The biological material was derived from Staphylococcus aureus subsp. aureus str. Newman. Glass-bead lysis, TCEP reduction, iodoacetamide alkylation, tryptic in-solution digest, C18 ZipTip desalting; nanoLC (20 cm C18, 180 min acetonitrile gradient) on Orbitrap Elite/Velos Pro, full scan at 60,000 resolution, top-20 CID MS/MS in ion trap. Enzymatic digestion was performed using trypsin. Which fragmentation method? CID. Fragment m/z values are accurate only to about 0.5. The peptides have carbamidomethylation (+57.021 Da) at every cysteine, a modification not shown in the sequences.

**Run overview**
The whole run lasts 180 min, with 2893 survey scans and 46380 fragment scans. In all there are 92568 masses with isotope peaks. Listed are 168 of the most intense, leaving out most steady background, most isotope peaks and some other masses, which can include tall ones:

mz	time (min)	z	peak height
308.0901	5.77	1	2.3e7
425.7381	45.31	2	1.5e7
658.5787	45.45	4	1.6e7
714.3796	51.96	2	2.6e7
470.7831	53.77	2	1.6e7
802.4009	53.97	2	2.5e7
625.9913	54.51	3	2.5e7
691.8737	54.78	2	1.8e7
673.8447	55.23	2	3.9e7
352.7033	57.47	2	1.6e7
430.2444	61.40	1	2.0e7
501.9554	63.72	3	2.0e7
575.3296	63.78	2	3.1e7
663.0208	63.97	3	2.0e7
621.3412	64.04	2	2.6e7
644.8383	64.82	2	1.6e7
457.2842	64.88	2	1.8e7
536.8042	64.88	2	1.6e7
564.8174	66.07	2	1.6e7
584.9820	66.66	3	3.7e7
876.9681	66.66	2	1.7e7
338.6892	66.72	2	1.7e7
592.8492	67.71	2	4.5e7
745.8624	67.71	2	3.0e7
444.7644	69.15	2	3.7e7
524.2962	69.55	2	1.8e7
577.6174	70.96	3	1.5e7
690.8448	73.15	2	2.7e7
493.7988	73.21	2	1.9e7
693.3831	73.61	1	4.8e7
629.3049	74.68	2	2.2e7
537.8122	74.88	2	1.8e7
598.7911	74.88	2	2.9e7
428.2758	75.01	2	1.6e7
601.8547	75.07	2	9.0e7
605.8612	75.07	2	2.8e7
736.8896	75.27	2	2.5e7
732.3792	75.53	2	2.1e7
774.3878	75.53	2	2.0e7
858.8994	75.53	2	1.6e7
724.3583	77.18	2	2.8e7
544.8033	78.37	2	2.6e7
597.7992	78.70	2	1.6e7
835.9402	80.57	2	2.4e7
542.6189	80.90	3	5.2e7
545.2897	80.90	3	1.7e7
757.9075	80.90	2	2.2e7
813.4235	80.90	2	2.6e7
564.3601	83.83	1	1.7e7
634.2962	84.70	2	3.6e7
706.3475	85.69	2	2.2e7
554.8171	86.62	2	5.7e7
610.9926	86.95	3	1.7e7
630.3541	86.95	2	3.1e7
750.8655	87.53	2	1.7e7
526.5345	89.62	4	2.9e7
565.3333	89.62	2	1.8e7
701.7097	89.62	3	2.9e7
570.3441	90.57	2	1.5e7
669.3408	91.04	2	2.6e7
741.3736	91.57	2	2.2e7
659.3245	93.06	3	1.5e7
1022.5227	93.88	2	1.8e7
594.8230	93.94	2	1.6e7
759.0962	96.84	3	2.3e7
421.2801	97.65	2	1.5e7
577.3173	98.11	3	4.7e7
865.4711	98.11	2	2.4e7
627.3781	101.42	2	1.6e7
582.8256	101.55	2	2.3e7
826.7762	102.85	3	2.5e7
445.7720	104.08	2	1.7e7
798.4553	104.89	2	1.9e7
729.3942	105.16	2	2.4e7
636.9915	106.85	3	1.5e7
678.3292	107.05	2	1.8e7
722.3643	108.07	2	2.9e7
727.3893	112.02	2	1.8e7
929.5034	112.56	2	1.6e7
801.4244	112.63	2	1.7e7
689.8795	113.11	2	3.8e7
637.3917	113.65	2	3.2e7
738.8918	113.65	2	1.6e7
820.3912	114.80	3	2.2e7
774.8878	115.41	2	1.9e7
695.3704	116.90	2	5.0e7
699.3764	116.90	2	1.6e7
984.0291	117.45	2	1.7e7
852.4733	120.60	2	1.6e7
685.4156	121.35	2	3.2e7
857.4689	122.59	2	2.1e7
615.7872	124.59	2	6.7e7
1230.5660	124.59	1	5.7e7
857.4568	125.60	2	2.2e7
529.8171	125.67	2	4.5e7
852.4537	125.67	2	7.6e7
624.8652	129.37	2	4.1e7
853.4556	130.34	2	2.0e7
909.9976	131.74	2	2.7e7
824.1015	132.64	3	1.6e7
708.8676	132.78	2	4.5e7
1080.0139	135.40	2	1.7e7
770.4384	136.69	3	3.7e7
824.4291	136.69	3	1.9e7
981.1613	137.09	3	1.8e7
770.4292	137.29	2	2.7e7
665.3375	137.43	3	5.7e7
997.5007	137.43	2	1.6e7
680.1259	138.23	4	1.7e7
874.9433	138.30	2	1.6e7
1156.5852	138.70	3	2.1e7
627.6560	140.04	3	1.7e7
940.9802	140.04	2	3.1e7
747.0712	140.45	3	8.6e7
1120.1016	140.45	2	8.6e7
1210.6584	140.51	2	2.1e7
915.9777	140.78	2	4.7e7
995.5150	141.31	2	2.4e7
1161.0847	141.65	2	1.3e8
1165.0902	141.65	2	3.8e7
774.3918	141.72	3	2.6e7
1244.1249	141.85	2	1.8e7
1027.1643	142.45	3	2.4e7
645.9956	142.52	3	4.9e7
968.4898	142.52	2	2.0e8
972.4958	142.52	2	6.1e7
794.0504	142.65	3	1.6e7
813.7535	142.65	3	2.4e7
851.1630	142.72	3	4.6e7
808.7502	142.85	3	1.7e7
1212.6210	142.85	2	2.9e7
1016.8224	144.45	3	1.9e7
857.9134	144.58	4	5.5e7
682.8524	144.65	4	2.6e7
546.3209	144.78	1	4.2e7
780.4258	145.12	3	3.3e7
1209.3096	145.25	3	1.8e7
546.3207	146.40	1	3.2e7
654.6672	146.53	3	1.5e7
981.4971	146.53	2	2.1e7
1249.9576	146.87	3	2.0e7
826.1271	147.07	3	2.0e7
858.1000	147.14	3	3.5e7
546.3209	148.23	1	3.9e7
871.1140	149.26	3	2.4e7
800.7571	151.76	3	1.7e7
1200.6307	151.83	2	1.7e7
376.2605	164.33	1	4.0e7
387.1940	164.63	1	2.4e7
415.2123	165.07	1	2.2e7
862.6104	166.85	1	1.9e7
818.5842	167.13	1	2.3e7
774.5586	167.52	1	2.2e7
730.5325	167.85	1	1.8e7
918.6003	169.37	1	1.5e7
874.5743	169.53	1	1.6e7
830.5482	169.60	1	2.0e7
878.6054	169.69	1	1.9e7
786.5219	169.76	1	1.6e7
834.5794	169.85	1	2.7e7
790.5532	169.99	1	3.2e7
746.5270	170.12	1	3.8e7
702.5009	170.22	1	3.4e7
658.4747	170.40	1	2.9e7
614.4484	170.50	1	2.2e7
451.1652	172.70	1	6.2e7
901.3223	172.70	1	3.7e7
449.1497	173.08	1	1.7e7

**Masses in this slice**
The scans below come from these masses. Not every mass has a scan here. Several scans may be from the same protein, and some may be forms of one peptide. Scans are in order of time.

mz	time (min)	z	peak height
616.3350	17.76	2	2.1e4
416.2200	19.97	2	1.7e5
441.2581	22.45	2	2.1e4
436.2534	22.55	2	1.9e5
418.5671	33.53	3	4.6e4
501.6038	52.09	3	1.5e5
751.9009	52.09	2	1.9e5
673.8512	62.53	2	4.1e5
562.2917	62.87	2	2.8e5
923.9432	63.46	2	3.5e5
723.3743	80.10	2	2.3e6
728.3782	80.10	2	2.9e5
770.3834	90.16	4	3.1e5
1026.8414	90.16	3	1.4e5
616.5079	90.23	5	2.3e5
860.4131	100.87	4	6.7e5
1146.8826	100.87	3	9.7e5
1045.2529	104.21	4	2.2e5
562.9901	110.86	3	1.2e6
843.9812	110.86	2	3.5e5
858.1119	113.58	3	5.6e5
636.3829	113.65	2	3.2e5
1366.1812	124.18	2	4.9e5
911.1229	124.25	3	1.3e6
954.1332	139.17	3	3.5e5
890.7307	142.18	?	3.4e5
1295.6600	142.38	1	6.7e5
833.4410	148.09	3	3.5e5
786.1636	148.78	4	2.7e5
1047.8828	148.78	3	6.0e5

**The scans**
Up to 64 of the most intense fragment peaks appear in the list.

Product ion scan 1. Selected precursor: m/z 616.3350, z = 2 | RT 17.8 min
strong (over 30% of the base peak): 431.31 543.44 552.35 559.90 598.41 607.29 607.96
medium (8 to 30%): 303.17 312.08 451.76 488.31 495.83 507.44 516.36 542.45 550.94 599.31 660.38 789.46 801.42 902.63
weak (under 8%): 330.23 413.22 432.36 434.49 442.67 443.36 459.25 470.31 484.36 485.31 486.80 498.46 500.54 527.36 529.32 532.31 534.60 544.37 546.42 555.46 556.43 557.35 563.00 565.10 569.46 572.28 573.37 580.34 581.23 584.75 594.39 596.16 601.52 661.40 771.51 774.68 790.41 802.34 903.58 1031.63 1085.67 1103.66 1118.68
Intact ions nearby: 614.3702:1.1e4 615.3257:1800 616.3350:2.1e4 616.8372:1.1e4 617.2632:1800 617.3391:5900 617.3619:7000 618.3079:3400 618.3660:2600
Interpretation: ISELENDKRK (confident)
Explained peaks: 303.17: y2; 312.08: b3-H2O; 330.23: b3; 431.31: y3; 432.36: y3 13C; 443.36: b4; 451.76: y7^2; 507.44: y8-H2O^2; 516.36: y8^2; 529.32: y4-NH3; 543.44: b9^2; 546.42: y4; 550.94: y9-H2O^2; 559.90: y9^2; 572.28: b5; 607.29: parent-H2O^2; 660.38: y5; 661.40: y5 13C; 771.51: y6-H2O; 789.46: y6; 790.41: y6 13C; 801.42: b7; 802.34: b7 13C; 902.63: y7; 903.58: y7 13C; 1031.63: y8; 1085.67: b9; 1118.68: y9

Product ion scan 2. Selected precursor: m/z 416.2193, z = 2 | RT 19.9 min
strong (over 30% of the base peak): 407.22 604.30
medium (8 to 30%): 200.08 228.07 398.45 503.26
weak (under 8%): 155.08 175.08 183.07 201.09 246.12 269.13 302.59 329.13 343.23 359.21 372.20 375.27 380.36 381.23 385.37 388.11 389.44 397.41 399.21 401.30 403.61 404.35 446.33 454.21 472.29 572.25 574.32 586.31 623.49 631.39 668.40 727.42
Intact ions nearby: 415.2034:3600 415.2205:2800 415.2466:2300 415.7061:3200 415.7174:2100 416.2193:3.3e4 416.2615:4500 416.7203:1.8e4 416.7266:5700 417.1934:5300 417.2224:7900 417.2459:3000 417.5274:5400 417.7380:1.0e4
Interpretation: NLTQEAR (confident)
Explained peaks: 200.08: a2; 228.07: b2; 329.13: b3; 359.21: y6^2; 375.27: y3; 407.22: parent-H2O^2; 503.26: y4; 604.30: y5

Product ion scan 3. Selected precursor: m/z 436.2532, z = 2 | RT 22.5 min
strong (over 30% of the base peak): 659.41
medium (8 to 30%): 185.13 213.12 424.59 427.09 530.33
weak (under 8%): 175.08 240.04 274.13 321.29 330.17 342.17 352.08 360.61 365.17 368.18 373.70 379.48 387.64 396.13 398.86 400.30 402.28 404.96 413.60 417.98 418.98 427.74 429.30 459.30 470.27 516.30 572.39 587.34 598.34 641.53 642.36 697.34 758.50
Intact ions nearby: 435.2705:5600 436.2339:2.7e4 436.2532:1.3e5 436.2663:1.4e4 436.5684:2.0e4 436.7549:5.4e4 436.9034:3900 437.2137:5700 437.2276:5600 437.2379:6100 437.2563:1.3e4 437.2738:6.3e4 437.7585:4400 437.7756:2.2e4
Interpretation: IVEQQVR (confident)
Explained peaks: 175.08: y1; 185.13: a2; 213.12: b2; 274.13: y2; 330.17: y5^2; 342.17: b3; 402.28: y3; 427.09: parent-H2O^2; 470.27: b4; 530.33: y4; 598.34: b5; 642.36: y5-NH3; 659.41: y5; 697.34: b6; 758.50: y6

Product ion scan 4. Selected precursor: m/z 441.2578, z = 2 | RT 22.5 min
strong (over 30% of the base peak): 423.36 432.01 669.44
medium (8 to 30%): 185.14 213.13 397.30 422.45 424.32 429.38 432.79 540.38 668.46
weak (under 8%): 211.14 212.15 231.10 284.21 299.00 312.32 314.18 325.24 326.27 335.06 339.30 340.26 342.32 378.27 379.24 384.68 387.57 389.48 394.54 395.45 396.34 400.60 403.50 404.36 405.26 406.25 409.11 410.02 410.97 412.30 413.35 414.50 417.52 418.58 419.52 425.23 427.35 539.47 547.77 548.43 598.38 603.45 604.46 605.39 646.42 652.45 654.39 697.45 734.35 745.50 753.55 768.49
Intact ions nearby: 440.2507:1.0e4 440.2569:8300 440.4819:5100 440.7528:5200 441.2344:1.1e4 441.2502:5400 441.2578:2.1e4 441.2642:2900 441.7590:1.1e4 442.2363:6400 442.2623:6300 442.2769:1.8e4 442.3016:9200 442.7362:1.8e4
Relative to scan 3, the neutral mass is about 10.01 Da heavier. The peaks in common include scan 3's b2, b3, b5 and b6. Shifted by that mass: that scan's y1 to 185.14, y2 to 284.21, y3 to 412.30, y4 to 540.38, y5 to 669.44.
Interpretation: IVEQQVR[Label:13C(6)15N(4)] (confident)
Explained peaks: 185.14: y1; 213.13: b2; 284.21: y2; 314.18: a3; 342.32: b3; 412.30: y3; 432.01: parent-H2O^2; 540.38: y4; 598.38: b5; 669.44: y5; 697.45: b6; 768.49: y6

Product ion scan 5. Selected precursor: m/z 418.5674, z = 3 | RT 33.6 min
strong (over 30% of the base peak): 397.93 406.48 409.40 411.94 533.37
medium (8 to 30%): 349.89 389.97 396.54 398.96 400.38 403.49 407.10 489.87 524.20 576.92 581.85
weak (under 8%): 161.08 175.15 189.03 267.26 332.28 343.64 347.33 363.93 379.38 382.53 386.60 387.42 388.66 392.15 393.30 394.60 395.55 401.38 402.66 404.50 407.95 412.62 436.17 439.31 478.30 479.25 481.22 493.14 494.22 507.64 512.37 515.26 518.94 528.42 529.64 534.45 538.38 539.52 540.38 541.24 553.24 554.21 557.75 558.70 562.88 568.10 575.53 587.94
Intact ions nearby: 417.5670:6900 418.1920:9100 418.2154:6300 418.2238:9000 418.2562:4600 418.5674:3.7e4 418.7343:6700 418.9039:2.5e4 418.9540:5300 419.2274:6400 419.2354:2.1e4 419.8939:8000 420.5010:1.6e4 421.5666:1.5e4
Interpretation: TSSTLIAYNKR (leaning)
Explained peaks: 175.15: y1; 400.38: y3-NH3; 489.87: y8^2; 533.37: y9^2; 576.92: y10^2

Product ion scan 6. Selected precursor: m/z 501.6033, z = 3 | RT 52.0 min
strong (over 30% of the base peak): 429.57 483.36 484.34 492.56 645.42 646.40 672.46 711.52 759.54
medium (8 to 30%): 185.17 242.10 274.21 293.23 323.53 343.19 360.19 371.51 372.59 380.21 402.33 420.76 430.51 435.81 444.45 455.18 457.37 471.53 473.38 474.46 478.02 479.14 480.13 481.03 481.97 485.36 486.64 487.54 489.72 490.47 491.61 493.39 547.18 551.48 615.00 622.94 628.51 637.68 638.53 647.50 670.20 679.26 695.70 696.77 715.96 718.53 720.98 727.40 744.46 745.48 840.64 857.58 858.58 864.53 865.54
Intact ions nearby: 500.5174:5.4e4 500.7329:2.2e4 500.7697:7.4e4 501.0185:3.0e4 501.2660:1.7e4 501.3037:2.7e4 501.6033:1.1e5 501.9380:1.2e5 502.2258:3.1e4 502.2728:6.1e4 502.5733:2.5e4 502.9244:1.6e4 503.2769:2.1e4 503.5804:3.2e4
Interpretation: RFNEVLVNEPSAK (confident)
Explained peaks: 274.21: b4^2; 380.21: b6^2; 402.33: y4; 429.57: y8^2; 479.14: y9^2; 551.48: b9^2; 645.42: y6; 744.46: y7; 745.48: y7 13C; 759.54: b6; 857.58: y8

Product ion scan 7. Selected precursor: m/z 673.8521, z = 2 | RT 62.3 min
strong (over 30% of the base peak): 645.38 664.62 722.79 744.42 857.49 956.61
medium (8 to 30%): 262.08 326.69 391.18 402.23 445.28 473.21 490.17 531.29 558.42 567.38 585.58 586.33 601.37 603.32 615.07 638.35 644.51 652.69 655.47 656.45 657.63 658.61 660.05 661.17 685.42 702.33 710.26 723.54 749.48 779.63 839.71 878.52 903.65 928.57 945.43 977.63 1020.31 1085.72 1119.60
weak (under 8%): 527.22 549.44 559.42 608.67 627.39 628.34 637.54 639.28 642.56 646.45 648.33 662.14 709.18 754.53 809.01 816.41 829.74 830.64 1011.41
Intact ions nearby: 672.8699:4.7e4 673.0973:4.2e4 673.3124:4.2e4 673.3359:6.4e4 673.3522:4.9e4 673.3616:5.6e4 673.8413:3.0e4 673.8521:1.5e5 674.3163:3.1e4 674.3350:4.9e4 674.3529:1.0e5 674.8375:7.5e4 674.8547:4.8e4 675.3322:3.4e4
Against scan 6, the neutral mass is about 156.10 Da lighter. Recurring here: scan 6's y4, y6, y7 and y8. Moved by the same mass: that scan's b6 to 603.32 (b5 here).
Interpretation: FNEVLVNEPSAK (confident)
Explained peaks: 262.08: b2; 391.18: b3; 402.23: y4; 473.21: b4-NH3; 490.17: b4; 531.29: y5; 586.33: b5-NH3; 603.32: b5; 627.39: y6-H2O; 628.34: y6-NH3; 645.38: y6; 646.45: y6 13C; 664.62: parent-H2O^2; 685.42: b6-NH3; 702.33: b6; 744.42: y7; 816.41: b7; 857.49: y8; 945.43: b8; 956.61: y9; 1085.72: y10

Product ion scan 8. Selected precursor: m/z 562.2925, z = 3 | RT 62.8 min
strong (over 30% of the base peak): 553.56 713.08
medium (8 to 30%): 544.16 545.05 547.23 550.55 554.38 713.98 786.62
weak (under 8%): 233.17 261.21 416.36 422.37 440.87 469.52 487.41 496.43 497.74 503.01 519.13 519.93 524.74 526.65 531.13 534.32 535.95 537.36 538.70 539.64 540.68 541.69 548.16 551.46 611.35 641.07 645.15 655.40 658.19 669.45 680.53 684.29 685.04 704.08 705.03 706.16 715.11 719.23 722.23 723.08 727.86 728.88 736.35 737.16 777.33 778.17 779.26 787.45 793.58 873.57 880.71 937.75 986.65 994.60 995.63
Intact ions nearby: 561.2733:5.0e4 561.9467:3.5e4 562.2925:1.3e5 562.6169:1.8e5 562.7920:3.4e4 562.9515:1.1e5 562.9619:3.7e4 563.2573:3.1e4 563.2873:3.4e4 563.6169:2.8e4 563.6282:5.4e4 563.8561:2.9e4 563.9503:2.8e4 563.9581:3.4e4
Interpretation: unassigned

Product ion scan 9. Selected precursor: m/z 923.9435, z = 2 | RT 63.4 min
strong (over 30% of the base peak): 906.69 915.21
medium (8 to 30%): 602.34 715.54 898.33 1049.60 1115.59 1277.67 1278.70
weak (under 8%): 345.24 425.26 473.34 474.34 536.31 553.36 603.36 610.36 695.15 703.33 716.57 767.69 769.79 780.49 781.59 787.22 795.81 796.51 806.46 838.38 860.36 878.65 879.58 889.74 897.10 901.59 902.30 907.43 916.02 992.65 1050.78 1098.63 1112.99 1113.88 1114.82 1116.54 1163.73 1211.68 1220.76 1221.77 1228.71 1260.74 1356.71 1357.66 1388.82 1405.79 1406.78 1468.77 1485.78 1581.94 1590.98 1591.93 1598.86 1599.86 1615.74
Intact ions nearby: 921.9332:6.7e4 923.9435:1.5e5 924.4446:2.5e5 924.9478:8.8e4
Interpretation: QQGQQGGNGNYLEQIGR (confident)
Explained peaks: 345.24: y3; 425.26: b4-NH3; 473.34: y4; 474.34: y4 13C; 553.36: b5-NH3; 602.34: y5; 603.36: y5 13C; 610.36: b6-NH3; 715.54: y6; 716.57: y6 13C; 780.49: b8-H2O; 838.38: b9-NH3; 878.65: y7; 879.58: y7 13C; 915.21: parent-H2O^2; 992.65: y8; 1049.60: y9; 1050.78: y9 13C; 1115.59: b11-NH3; 1116.54: b11-NH3 13C; 1163.73: y10; 1220.76: y11; 1221.77: y11 13C; 1260.74: y12-NH3; 1277.67: y12; 1278.70: y12 13C; 1356.71: b13-H2O; 1357.66: b13-NH3; 1388.82: y13-NH3; 1405.79: y13; 1406.78: y13 13C; 1485.78: b14-NH3; 1590.98: y15; 1591.93: y15 13C; 1598.86: b15-NH3; 1599.86: b15-NH3 13C; 1615.74: b15

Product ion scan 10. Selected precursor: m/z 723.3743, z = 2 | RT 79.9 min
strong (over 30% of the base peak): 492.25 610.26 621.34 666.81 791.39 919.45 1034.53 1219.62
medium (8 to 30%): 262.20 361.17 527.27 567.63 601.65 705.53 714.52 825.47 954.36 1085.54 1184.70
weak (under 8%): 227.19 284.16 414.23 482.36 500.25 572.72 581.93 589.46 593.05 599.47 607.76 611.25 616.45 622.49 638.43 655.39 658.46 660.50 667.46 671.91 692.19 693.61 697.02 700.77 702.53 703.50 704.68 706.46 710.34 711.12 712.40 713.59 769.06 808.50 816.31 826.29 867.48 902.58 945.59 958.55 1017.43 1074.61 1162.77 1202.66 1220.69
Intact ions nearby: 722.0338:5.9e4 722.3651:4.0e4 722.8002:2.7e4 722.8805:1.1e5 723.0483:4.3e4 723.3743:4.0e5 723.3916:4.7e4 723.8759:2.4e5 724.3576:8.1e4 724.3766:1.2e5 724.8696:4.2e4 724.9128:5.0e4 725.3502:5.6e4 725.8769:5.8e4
Interpretation: IIGQDQAVEMVSR (confident)
Explained peaks: 227.19: b2; 262.20: y2; 284.16: b3; 361.17: y3; 492.25: y4; 527.27: b5; 581.93: y10^2; 610.26: y11^2; 621.34: y5; 622.49: y5 13C; 655.39: b6; 666.81: y12^2; 714.52: parent-H2O^2; 791.39: y7; 808.50: b8-NH3; 825.47: b8; 826.29: b8 13C; 919.45: y8; 954.36: b9; 1017.43: y9-NH3; 1034.53: y9; 1085.54: b10; 1184.70: b11; 1219.62: y11; 1220.69: y11 13C

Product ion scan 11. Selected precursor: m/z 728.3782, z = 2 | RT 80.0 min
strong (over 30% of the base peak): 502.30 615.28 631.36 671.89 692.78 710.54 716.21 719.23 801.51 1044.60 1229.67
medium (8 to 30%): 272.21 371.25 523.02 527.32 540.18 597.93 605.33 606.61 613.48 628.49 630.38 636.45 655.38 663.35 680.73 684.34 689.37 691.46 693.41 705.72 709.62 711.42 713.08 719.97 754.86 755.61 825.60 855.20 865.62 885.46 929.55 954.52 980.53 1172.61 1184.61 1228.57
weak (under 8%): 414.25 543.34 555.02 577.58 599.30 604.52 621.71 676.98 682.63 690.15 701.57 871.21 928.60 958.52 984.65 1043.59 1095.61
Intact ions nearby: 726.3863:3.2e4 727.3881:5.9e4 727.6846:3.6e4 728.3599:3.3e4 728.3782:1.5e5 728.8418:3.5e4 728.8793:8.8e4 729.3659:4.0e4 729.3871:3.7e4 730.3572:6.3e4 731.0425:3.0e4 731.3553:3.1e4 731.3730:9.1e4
Against scan 10, the neutral mass is about 10.01 Da heavier. Shared peaks include scan 10's b5, b6, b8, b9 and b11. Moved by the same mass: scan 10's y2 to 272.21, y3 to 371.25, y4 to 502.30, y5 to 631.36, y7 to 801.51.
Interpretation: IIGQDQAVEMVSR[Label:13C(6)15N(4)] (confident)
Explained peaks: 272.21: y2; 371.25: y3; 502.30: y4; 523.02: y9^2; 527.32: b5; 615.28: y11^2; 631.36: y5; 655.38: b6; 671.89: y12^2; 719.23: parent-H2O^2; 801.51: y7; 825.60: b8; 929.55: y8; 954.52: b9; 1044.60: y9; 1172.61: y10; 1184.61: b11; 1229.67: y11

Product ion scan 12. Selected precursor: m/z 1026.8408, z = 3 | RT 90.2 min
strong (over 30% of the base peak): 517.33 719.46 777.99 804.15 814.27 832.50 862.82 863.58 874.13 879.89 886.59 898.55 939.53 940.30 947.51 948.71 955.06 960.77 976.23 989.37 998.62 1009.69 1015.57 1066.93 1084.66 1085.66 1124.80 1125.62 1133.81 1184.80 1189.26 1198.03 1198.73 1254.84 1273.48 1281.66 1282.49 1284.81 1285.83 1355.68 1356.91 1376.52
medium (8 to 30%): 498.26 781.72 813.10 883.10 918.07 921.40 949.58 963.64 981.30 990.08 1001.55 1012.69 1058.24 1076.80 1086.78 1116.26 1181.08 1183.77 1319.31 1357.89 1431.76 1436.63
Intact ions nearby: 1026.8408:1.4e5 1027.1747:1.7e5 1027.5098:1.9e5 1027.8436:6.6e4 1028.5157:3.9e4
Interpretation: SLQDKLENSNGEHTAVATVHDISDTIQR (fairly confident)
Explained peaks: 517.33: y4; 719.46: y6; 813.10: b15^2; 814.27: y15^2 or b7; 832.50: y7; 862.82: b16^2; 947.51: y8; 948.71: b18^2; 1015.57: b9; 1066.93: b20^2; 1084.66: y9; 1183.77: y10; 1198.03: y22^2; 1281.66: b24^2; 1284.81: y11; 1285.83: y11 13C; 1355.68: y12

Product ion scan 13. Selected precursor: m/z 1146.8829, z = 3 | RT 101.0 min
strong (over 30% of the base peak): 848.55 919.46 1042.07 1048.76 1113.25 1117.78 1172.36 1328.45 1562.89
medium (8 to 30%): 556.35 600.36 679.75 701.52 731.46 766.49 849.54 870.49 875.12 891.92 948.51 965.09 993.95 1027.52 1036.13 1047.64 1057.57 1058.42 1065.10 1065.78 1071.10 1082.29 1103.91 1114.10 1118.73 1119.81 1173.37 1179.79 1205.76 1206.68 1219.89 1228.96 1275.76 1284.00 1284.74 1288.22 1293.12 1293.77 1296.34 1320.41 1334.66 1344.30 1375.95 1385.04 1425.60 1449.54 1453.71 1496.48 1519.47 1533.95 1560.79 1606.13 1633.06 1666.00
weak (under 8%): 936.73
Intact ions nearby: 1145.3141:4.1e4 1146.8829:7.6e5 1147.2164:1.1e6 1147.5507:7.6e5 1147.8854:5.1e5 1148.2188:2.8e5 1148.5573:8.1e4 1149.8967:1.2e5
Interpretation: EVSPEELAQLTQQGGNHSAEQSAQAFQQAAQR (confident)
Explained peaks: 556.35: y5-NH3; 701.52: y6; 766.49: b7-H2O; 848.55: y7; 849.54: y7 13C; 919.46: y8; 936.73: y17^2; 965.09: y18^2; 993.95: y19^2; 1042.07: y29^3; 1047.64: y9; 1048.76: y20-H2O^2; 1057.57: y20^2; 1071.10: y30^3; 1117.78: b21^2; 1172.36: y22^2; 1205.76: y11; 1206.68: y11 13C; 1228.96: y23^2; 1296.34: b25^2; 1328.45: y25^2; 1385.04: y26^2; 1449.54: y27^2; 1453.71: b13; 1533.95: y14; 1606.13: y30^2; 1633.06: b31^2

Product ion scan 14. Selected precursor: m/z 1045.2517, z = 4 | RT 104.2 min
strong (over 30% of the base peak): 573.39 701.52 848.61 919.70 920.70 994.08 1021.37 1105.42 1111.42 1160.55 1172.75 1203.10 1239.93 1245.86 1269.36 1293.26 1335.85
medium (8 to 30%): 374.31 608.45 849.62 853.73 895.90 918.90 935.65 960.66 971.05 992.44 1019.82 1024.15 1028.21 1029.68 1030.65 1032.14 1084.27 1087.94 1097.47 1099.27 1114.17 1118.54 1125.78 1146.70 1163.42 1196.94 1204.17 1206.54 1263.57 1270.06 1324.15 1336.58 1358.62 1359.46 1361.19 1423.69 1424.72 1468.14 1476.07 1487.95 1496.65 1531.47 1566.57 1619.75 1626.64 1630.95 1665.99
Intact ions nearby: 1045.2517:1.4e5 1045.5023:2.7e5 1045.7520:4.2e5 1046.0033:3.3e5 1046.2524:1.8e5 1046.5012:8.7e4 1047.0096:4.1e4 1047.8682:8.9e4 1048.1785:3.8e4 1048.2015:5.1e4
Interpretation: YYINGKEVSPEELAQLTQQGGN[Deamidated]HSAEQSAQAFQQAAQR (doubtful); alternatively YYIN[Deamidated]GKEVSPEELAQLTQQGGNHSAEQSAQAFQQAAQR (doubtful)
The fragments leave the site open.
Explained peaks under the best match: 374.31: y3; 573.39: y5; 701.52: y6; 848.61: y7; 849.62: y7 13C; 853.73: b23^3; 919.70: y8; 994.08: y19^2; 1029.68: y9-H2O; 1030.65: y9-NH3; 1118.54: y10; 1172.75: y22^2; 1269.36: b35^3; 1293.26: y24^2; 1358.62: b25^2; 1566.57: b29^2; 1665.99: b31^2

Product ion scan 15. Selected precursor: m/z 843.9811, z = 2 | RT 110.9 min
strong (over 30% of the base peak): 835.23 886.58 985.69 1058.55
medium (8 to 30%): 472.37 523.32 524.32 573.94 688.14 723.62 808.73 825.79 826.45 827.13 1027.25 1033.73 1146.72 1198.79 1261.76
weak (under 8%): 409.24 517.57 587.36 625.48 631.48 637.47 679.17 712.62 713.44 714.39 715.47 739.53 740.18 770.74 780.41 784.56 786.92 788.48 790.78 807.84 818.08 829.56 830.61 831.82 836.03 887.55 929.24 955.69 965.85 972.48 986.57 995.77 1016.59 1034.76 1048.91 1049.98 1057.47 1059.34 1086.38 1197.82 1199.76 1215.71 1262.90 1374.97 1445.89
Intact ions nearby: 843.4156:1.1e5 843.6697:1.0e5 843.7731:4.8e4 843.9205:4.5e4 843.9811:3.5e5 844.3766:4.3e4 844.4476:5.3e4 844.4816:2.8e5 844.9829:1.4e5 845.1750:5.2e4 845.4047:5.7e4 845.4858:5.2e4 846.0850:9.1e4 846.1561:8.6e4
Interpretation: QLAIDLFGNKDALIR (confident)
Explained peaks: 409.24: b4-NH3; 472.37: y4; 523.32: b5-H2O; 573.94: y10^2; 587.36: y5; 631.48: y11^2; 637.47: b6-NH3; 688.14: y12^2; 715.47: y6; 723.62: y13^2; 784.56: b7-NH3; 829.56: y7; 835.23: parent-H2O^2; 886.58: y8; 887.55: y8 13C; 972.48: b9; 1016.59: y9-NH3; 1033.73: y9; 1034.76: y9 13C; 1146.72: y10; 1197.82: b11-H2O; 1198.79: b11-NH3; 1199.76: b11-NH3 13C; 1215.71: b11; 1261.76: y11; 1262.90: y11 13C; 1374.97: y12; 1445.89: y13

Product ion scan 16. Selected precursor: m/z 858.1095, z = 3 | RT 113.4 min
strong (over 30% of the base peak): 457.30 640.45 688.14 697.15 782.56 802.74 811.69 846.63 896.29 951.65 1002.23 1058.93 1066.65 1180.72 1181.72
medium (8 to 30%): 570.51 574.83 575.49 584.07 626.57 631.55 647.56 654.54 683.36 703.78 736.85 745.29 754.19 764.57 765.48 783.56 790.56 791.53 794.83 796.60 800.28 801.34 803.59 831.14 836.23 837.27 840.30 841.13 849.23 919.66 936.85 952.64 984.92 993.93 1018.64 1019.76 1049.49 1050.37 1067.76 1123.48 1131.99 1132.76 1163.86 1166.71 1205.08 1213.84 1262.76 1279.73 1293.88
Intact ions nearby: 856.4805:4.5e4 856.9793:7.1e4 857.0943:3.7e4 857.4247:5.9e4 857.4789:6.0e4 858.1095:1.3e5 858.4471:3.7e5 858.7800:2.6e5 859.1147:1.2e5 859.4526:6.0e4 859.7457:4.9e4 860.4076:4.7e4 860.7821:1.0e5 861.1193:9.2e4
Interpretation: QQFHIQPETGLLNDPNGLIFYK (confident)
Explained peaks: 457.30: y3; 570.51: y4; 584.07: b10^2; 631.55: b11-H2O^2; 640.45: b11^2; 647.56: y11^2; 654.54: b5; 688.14: b12-H2O^2; 697.15: b12^2; 754.19: b13^2; 765.48: b6-NH3; 782.56: b6; 783.56: b6 13C; 802.74: b14-H2O^2; 811.69: b14^2; 896.29: y16^2; 951.65: y8; 952.64: y8 13C; 1002.23: b18^2; 1058.93: b19^2; 1066.65: y9; 1067.76: y9 13C; 1166.71: b10; 1180.72: y10; 1181.72: y10 13C; 1213.84: b21^2 or y21-H2O^2; 1279.73: b11; 1293.88: y11

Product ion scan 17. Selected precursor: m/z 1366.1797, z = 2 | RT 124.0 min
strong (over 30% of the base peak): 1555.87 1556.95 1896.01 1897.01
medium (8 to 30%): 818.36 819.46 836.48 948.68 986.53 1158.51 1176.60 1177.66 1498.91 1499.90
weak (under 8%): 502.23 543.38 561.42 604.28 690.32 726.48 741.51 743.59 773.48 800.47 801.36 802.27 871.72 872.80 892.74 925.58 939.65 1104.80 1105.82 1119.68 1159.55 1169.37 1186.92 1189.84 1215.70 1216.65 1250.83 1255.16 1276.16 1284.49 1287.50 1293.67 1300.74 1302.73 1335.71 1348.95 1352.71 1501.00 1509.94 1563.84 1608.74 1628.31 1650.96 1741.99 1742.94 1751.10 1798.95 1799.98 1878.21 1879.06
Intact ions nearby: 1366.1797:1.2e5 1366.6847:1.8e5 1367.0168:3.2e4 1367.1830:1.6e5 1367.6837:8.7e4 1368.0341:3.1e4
Interpretation: ASGLFQTMPGWGPTNTVDQQINAAVK (confident)
Explained peaks: 502.23: y5; 604.28: b6; 726.48: y7-NH3; 743.59: y7; 818.36: b8-H2O; 836.48: b8; 948.68: y18^2; 986.53: y9; 1158.51: b11-H2O; 1176.60: b11; 1177.66: b11 13C; 1215.70: b12-H2O; 1300.74: y12; 1302.73: a13; 1498.91: y14; 1499.90: y14 13C; 1555.87: y15; 1556.95: y15 13C; 1741.99: y16; 1798.95: y17; 1799.98: y17 13C; 1896.01: y18; 1897.01: y18 13C

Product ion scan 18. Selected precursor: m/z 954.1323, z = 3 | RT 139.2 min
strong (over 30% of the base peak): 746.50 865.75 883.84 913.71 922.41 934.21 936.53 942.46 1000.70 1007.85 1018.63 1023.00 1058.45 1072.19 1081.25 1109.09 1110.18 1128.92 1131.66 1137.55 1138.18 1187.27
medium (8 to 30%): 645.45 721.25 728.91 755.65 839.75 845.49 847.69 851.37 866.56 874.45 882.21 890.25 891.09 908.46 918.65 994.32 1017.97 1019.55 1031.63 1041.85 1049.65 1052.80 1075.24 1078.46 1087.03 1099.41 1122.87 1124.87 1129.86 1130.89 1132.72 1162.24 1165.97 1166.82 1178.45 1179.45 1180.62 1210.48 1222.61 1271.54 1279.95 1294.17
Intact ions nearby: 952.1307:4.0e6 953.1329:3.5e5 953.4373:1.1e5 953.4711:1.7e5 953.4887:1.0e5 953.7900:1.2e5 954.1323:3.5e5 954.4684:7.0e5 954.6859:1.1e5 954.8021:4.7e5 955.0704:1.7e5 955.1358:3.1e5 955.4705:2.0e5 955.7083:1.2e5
Interpretation: SSQNAVLFFDEIHQIIGSGATGSDSGSK[Label:13C(6)15N(2)] (confident)
Explained peaks: 645.45: y7; 746.50: y8; 755.65: y16^2; 865.75: b15^2; 874.45: y10; 922.41: b16^2; 934.21: y19^2; 994.32: b18^2; 1007.85: y20^2; 1018.63: y12; 1019.55: y12 13C; 1023.00: b19^2; 1058.45: b20^2; 1081.25: y21^2; 1131.66: y13; 1132.72: y13 13C; 1137.55: y22^2 or b22^2; 1187.27: y23^2; 1279.95: y25^2

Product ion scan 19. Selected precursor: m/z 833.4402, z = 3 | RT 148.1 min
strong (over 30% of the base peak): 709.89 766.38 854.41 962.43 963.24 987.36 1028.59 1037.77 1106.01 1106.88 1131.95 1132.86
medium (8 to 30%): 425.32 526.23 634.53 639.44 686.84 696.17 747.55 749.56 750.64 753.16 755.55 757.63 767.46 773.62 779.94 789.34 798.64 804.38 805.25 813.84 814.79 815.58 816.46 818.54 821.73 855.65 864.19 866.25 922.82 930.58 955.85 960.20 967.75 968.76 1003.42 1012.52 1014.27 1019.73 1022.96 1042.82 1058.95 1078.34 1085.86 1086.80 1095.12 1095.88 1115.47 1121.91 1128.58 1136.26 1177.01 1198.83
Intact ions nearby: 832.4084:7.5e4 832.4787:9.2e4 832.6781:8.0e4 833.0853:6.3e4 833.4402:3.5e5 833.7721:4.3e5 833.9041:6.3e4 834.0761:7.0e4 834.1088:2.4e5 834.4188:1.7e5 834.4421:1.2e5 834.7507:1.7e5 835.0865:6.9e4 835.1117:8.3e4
Interpretation: VGGIGTGGGMIQGLGYLLSQITDYK (fairly confident)
Explained peaks: 425.32: y3; 526.23: y4; 639.44: y5; 709.89: b16^2; 766.38: b17^2; 854.41: y7; 930.58: b20^2; 967.75: y8; 968.76: y8 13C; 987.36: b21^2; 1028.59: b12; 1037.77: b22^2; 1086.80: y21^2; 1095.12: b23^2; 1198.83: b14

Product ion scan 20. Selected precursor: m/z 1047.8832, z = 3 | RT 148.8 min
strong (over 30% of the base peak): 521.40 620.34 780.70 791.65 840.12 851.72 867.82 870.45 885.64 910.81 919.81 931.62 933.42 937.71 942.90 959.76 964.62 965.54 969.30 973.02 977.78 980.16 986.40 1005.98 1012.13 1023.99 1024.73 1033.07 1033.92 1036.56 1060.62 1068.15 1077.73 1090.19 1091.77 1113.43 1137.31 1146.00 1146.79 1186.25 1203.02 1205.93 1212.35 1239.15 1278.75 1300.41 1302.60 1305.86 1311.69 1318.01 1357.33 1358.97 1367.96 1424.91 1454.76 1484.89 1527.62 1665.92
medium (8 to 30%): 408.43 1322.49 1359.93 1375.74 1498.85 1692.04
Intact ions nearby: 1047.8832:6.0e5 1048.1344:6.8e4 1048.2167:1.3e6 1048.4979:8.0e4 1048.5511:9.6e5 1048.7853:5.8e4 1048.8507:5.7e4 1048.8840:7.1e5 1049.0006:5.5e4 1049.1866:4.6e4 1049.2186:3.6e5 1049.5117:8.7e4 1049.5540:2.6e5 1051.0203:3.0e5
Interpretation: ANPQILTLLLQVMDDGNLTDGQGNVINFK (fairly confident)
Explained peaks: 408.43: y3; 521.40: y4; 791.65: y7; 851.72: b8; 919.81: y17^2 or y8; 969.30: y18^2; 1033.07: y19^2; 1091.77: y10; 1203.02: y22^2; 1205.93: b11; 1305.86: y12; 1367.96: b26^2; 1424.91: b27^2

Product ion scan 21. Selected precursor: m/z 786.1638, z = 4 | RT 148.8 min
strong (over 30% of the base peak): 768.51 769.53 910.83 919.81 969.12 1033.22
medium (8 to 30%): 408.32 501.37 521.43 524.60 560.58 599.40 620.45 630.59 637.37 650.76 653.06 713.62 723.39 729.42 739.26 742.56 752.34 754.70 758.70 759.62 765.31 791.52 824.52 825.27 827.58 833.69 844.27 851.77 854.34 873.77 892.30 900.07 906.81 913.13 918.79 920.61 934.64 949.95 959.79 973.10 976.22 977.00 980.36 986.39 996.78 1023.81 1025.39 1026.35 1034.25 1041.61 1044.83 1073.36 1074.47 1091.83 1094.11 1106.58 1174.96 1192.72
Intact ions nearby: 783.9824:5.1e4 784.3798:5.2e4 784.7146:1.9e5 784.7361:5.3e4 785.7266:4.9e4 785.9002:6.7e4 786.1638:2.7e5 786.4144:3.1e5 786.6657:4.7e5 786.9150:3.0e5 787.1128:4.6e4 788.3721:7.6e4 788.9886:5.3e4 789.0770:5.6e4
Same neutral mass as scan 20, at another charge and at about the same time. Recurring here: that scan's b8, y3, y4, y7, y10, y18^2 and y19^2.
Interpretation: ANPQILTLLLQVMDDGNLTDGQGNVINFK (confident)
Explained peaks: 408.32: y3; 521.43: y4; 524.60: b5; 620.45: y5 or b6-NH3; 739.26: y14^2; 791.52: y7; 833.69: b15^2 or b8-H2O; 851.77: b8; 854.34: y16^2; 919.81: y8 or y17^2; 969.12: y18^2; 1026.35: b19^2; 1033.22: y19^2; 1091.83: y10; 1192.72: y11

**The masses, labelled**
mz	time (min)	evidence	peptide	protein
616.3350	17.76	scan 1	ISELENDKRK	clpL
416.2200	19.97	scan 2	NLTQEAR	clpL
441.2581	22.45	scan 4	IVEQQVR[Label:13C(6)15N(4)]	clpL
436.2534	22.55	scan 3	IVEQQVR	clpL
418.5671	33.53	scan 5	TSSTLIAYNKR (uncertain)	scrB, if the peptide is right
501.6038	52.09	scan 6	RFNEVLVNEPSAK	clpL
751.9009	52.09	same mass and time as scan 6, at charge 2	RFNEVLVNEPSAK	clpL
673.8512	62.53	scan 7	FNEVLVNEPSAK	clpL
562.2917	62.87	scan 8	no label	-
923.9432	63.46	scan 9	QQGQQGGNGNYLEQIGR	clpL
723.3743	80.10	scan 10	IIGQDQAVEMVSR	clpL
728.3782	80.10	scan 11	IIGQDQAVEMVSR[Label:13C(6)15N(4)]	clpL
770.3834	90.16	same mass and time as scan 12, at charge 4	SLQDKLENSNGEHTAVATVHDISDTIQR	clpL
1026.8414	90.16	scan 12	SLQDKLENSNGEHTAVATVHDISDTIQR	clpL
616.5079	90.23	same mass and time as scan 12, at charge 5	SLQDKLENSNGEHTAVATVHDISDTIQR	clpL
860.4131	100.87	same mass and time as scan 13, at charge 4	EVSPEELAQLTQQGGNHSAEQSAQAFQQAAQR	a variant or close relative of clpL
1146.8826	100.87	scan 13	EVSPEELAQLTQQGGNHSAEQSAQAFQQAAQR	a variant or close relative of clpL
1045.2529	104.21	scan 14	YYINGKEVSPEELAQLTQQGGN[Deamidated]HSAEQSAQAFQQAAQR (only a guess)	a variant or close relative of clpL, if the peptide is right
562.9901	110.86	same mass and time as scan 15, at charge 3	QLAIDLFGNKDALIR	clpL
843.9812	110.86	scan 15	QLAIDLFGNKDALIR	clpL
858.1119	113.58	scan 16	QQFHIQPETGLLNDPNGLIFYK	scrB
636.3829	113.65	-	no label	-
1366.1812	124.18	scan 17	ASGLFQTMPGWGPTNTVDQQINAAVK	isaA
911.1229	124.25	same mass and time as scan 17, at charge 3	ASGLFQTMPGWGPTNTVDQQINAAVK	isaA
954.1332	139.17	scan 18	SSQNAVLFFDEIHQIIGSGATGSDSGSK[Label:13C(6)15N(2)]	clpL
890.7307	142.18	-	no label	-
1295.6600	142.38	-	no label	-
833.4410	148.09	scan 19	VGGIGTGGGMIQGLGYLLSQITDYK	coaW
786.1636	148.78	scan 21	ANPQILTLLLQVMDDGNLTDGQGNVINFK	clpL
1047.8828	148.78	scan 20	ANPQILTLLLQVMDDGNLTDGQGNVINFK	clpL

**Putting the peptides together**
- Scans 1, 2, 3, 4, 6, 7, 9, 10, 11, 12, 13, 15, 18, 20 and 21: 12 peptides of ATP-dependent Clp protease ATP-binding subunit ClpL (clpL, Q99R88) or of its close relatives. Scan 14 may belong here too.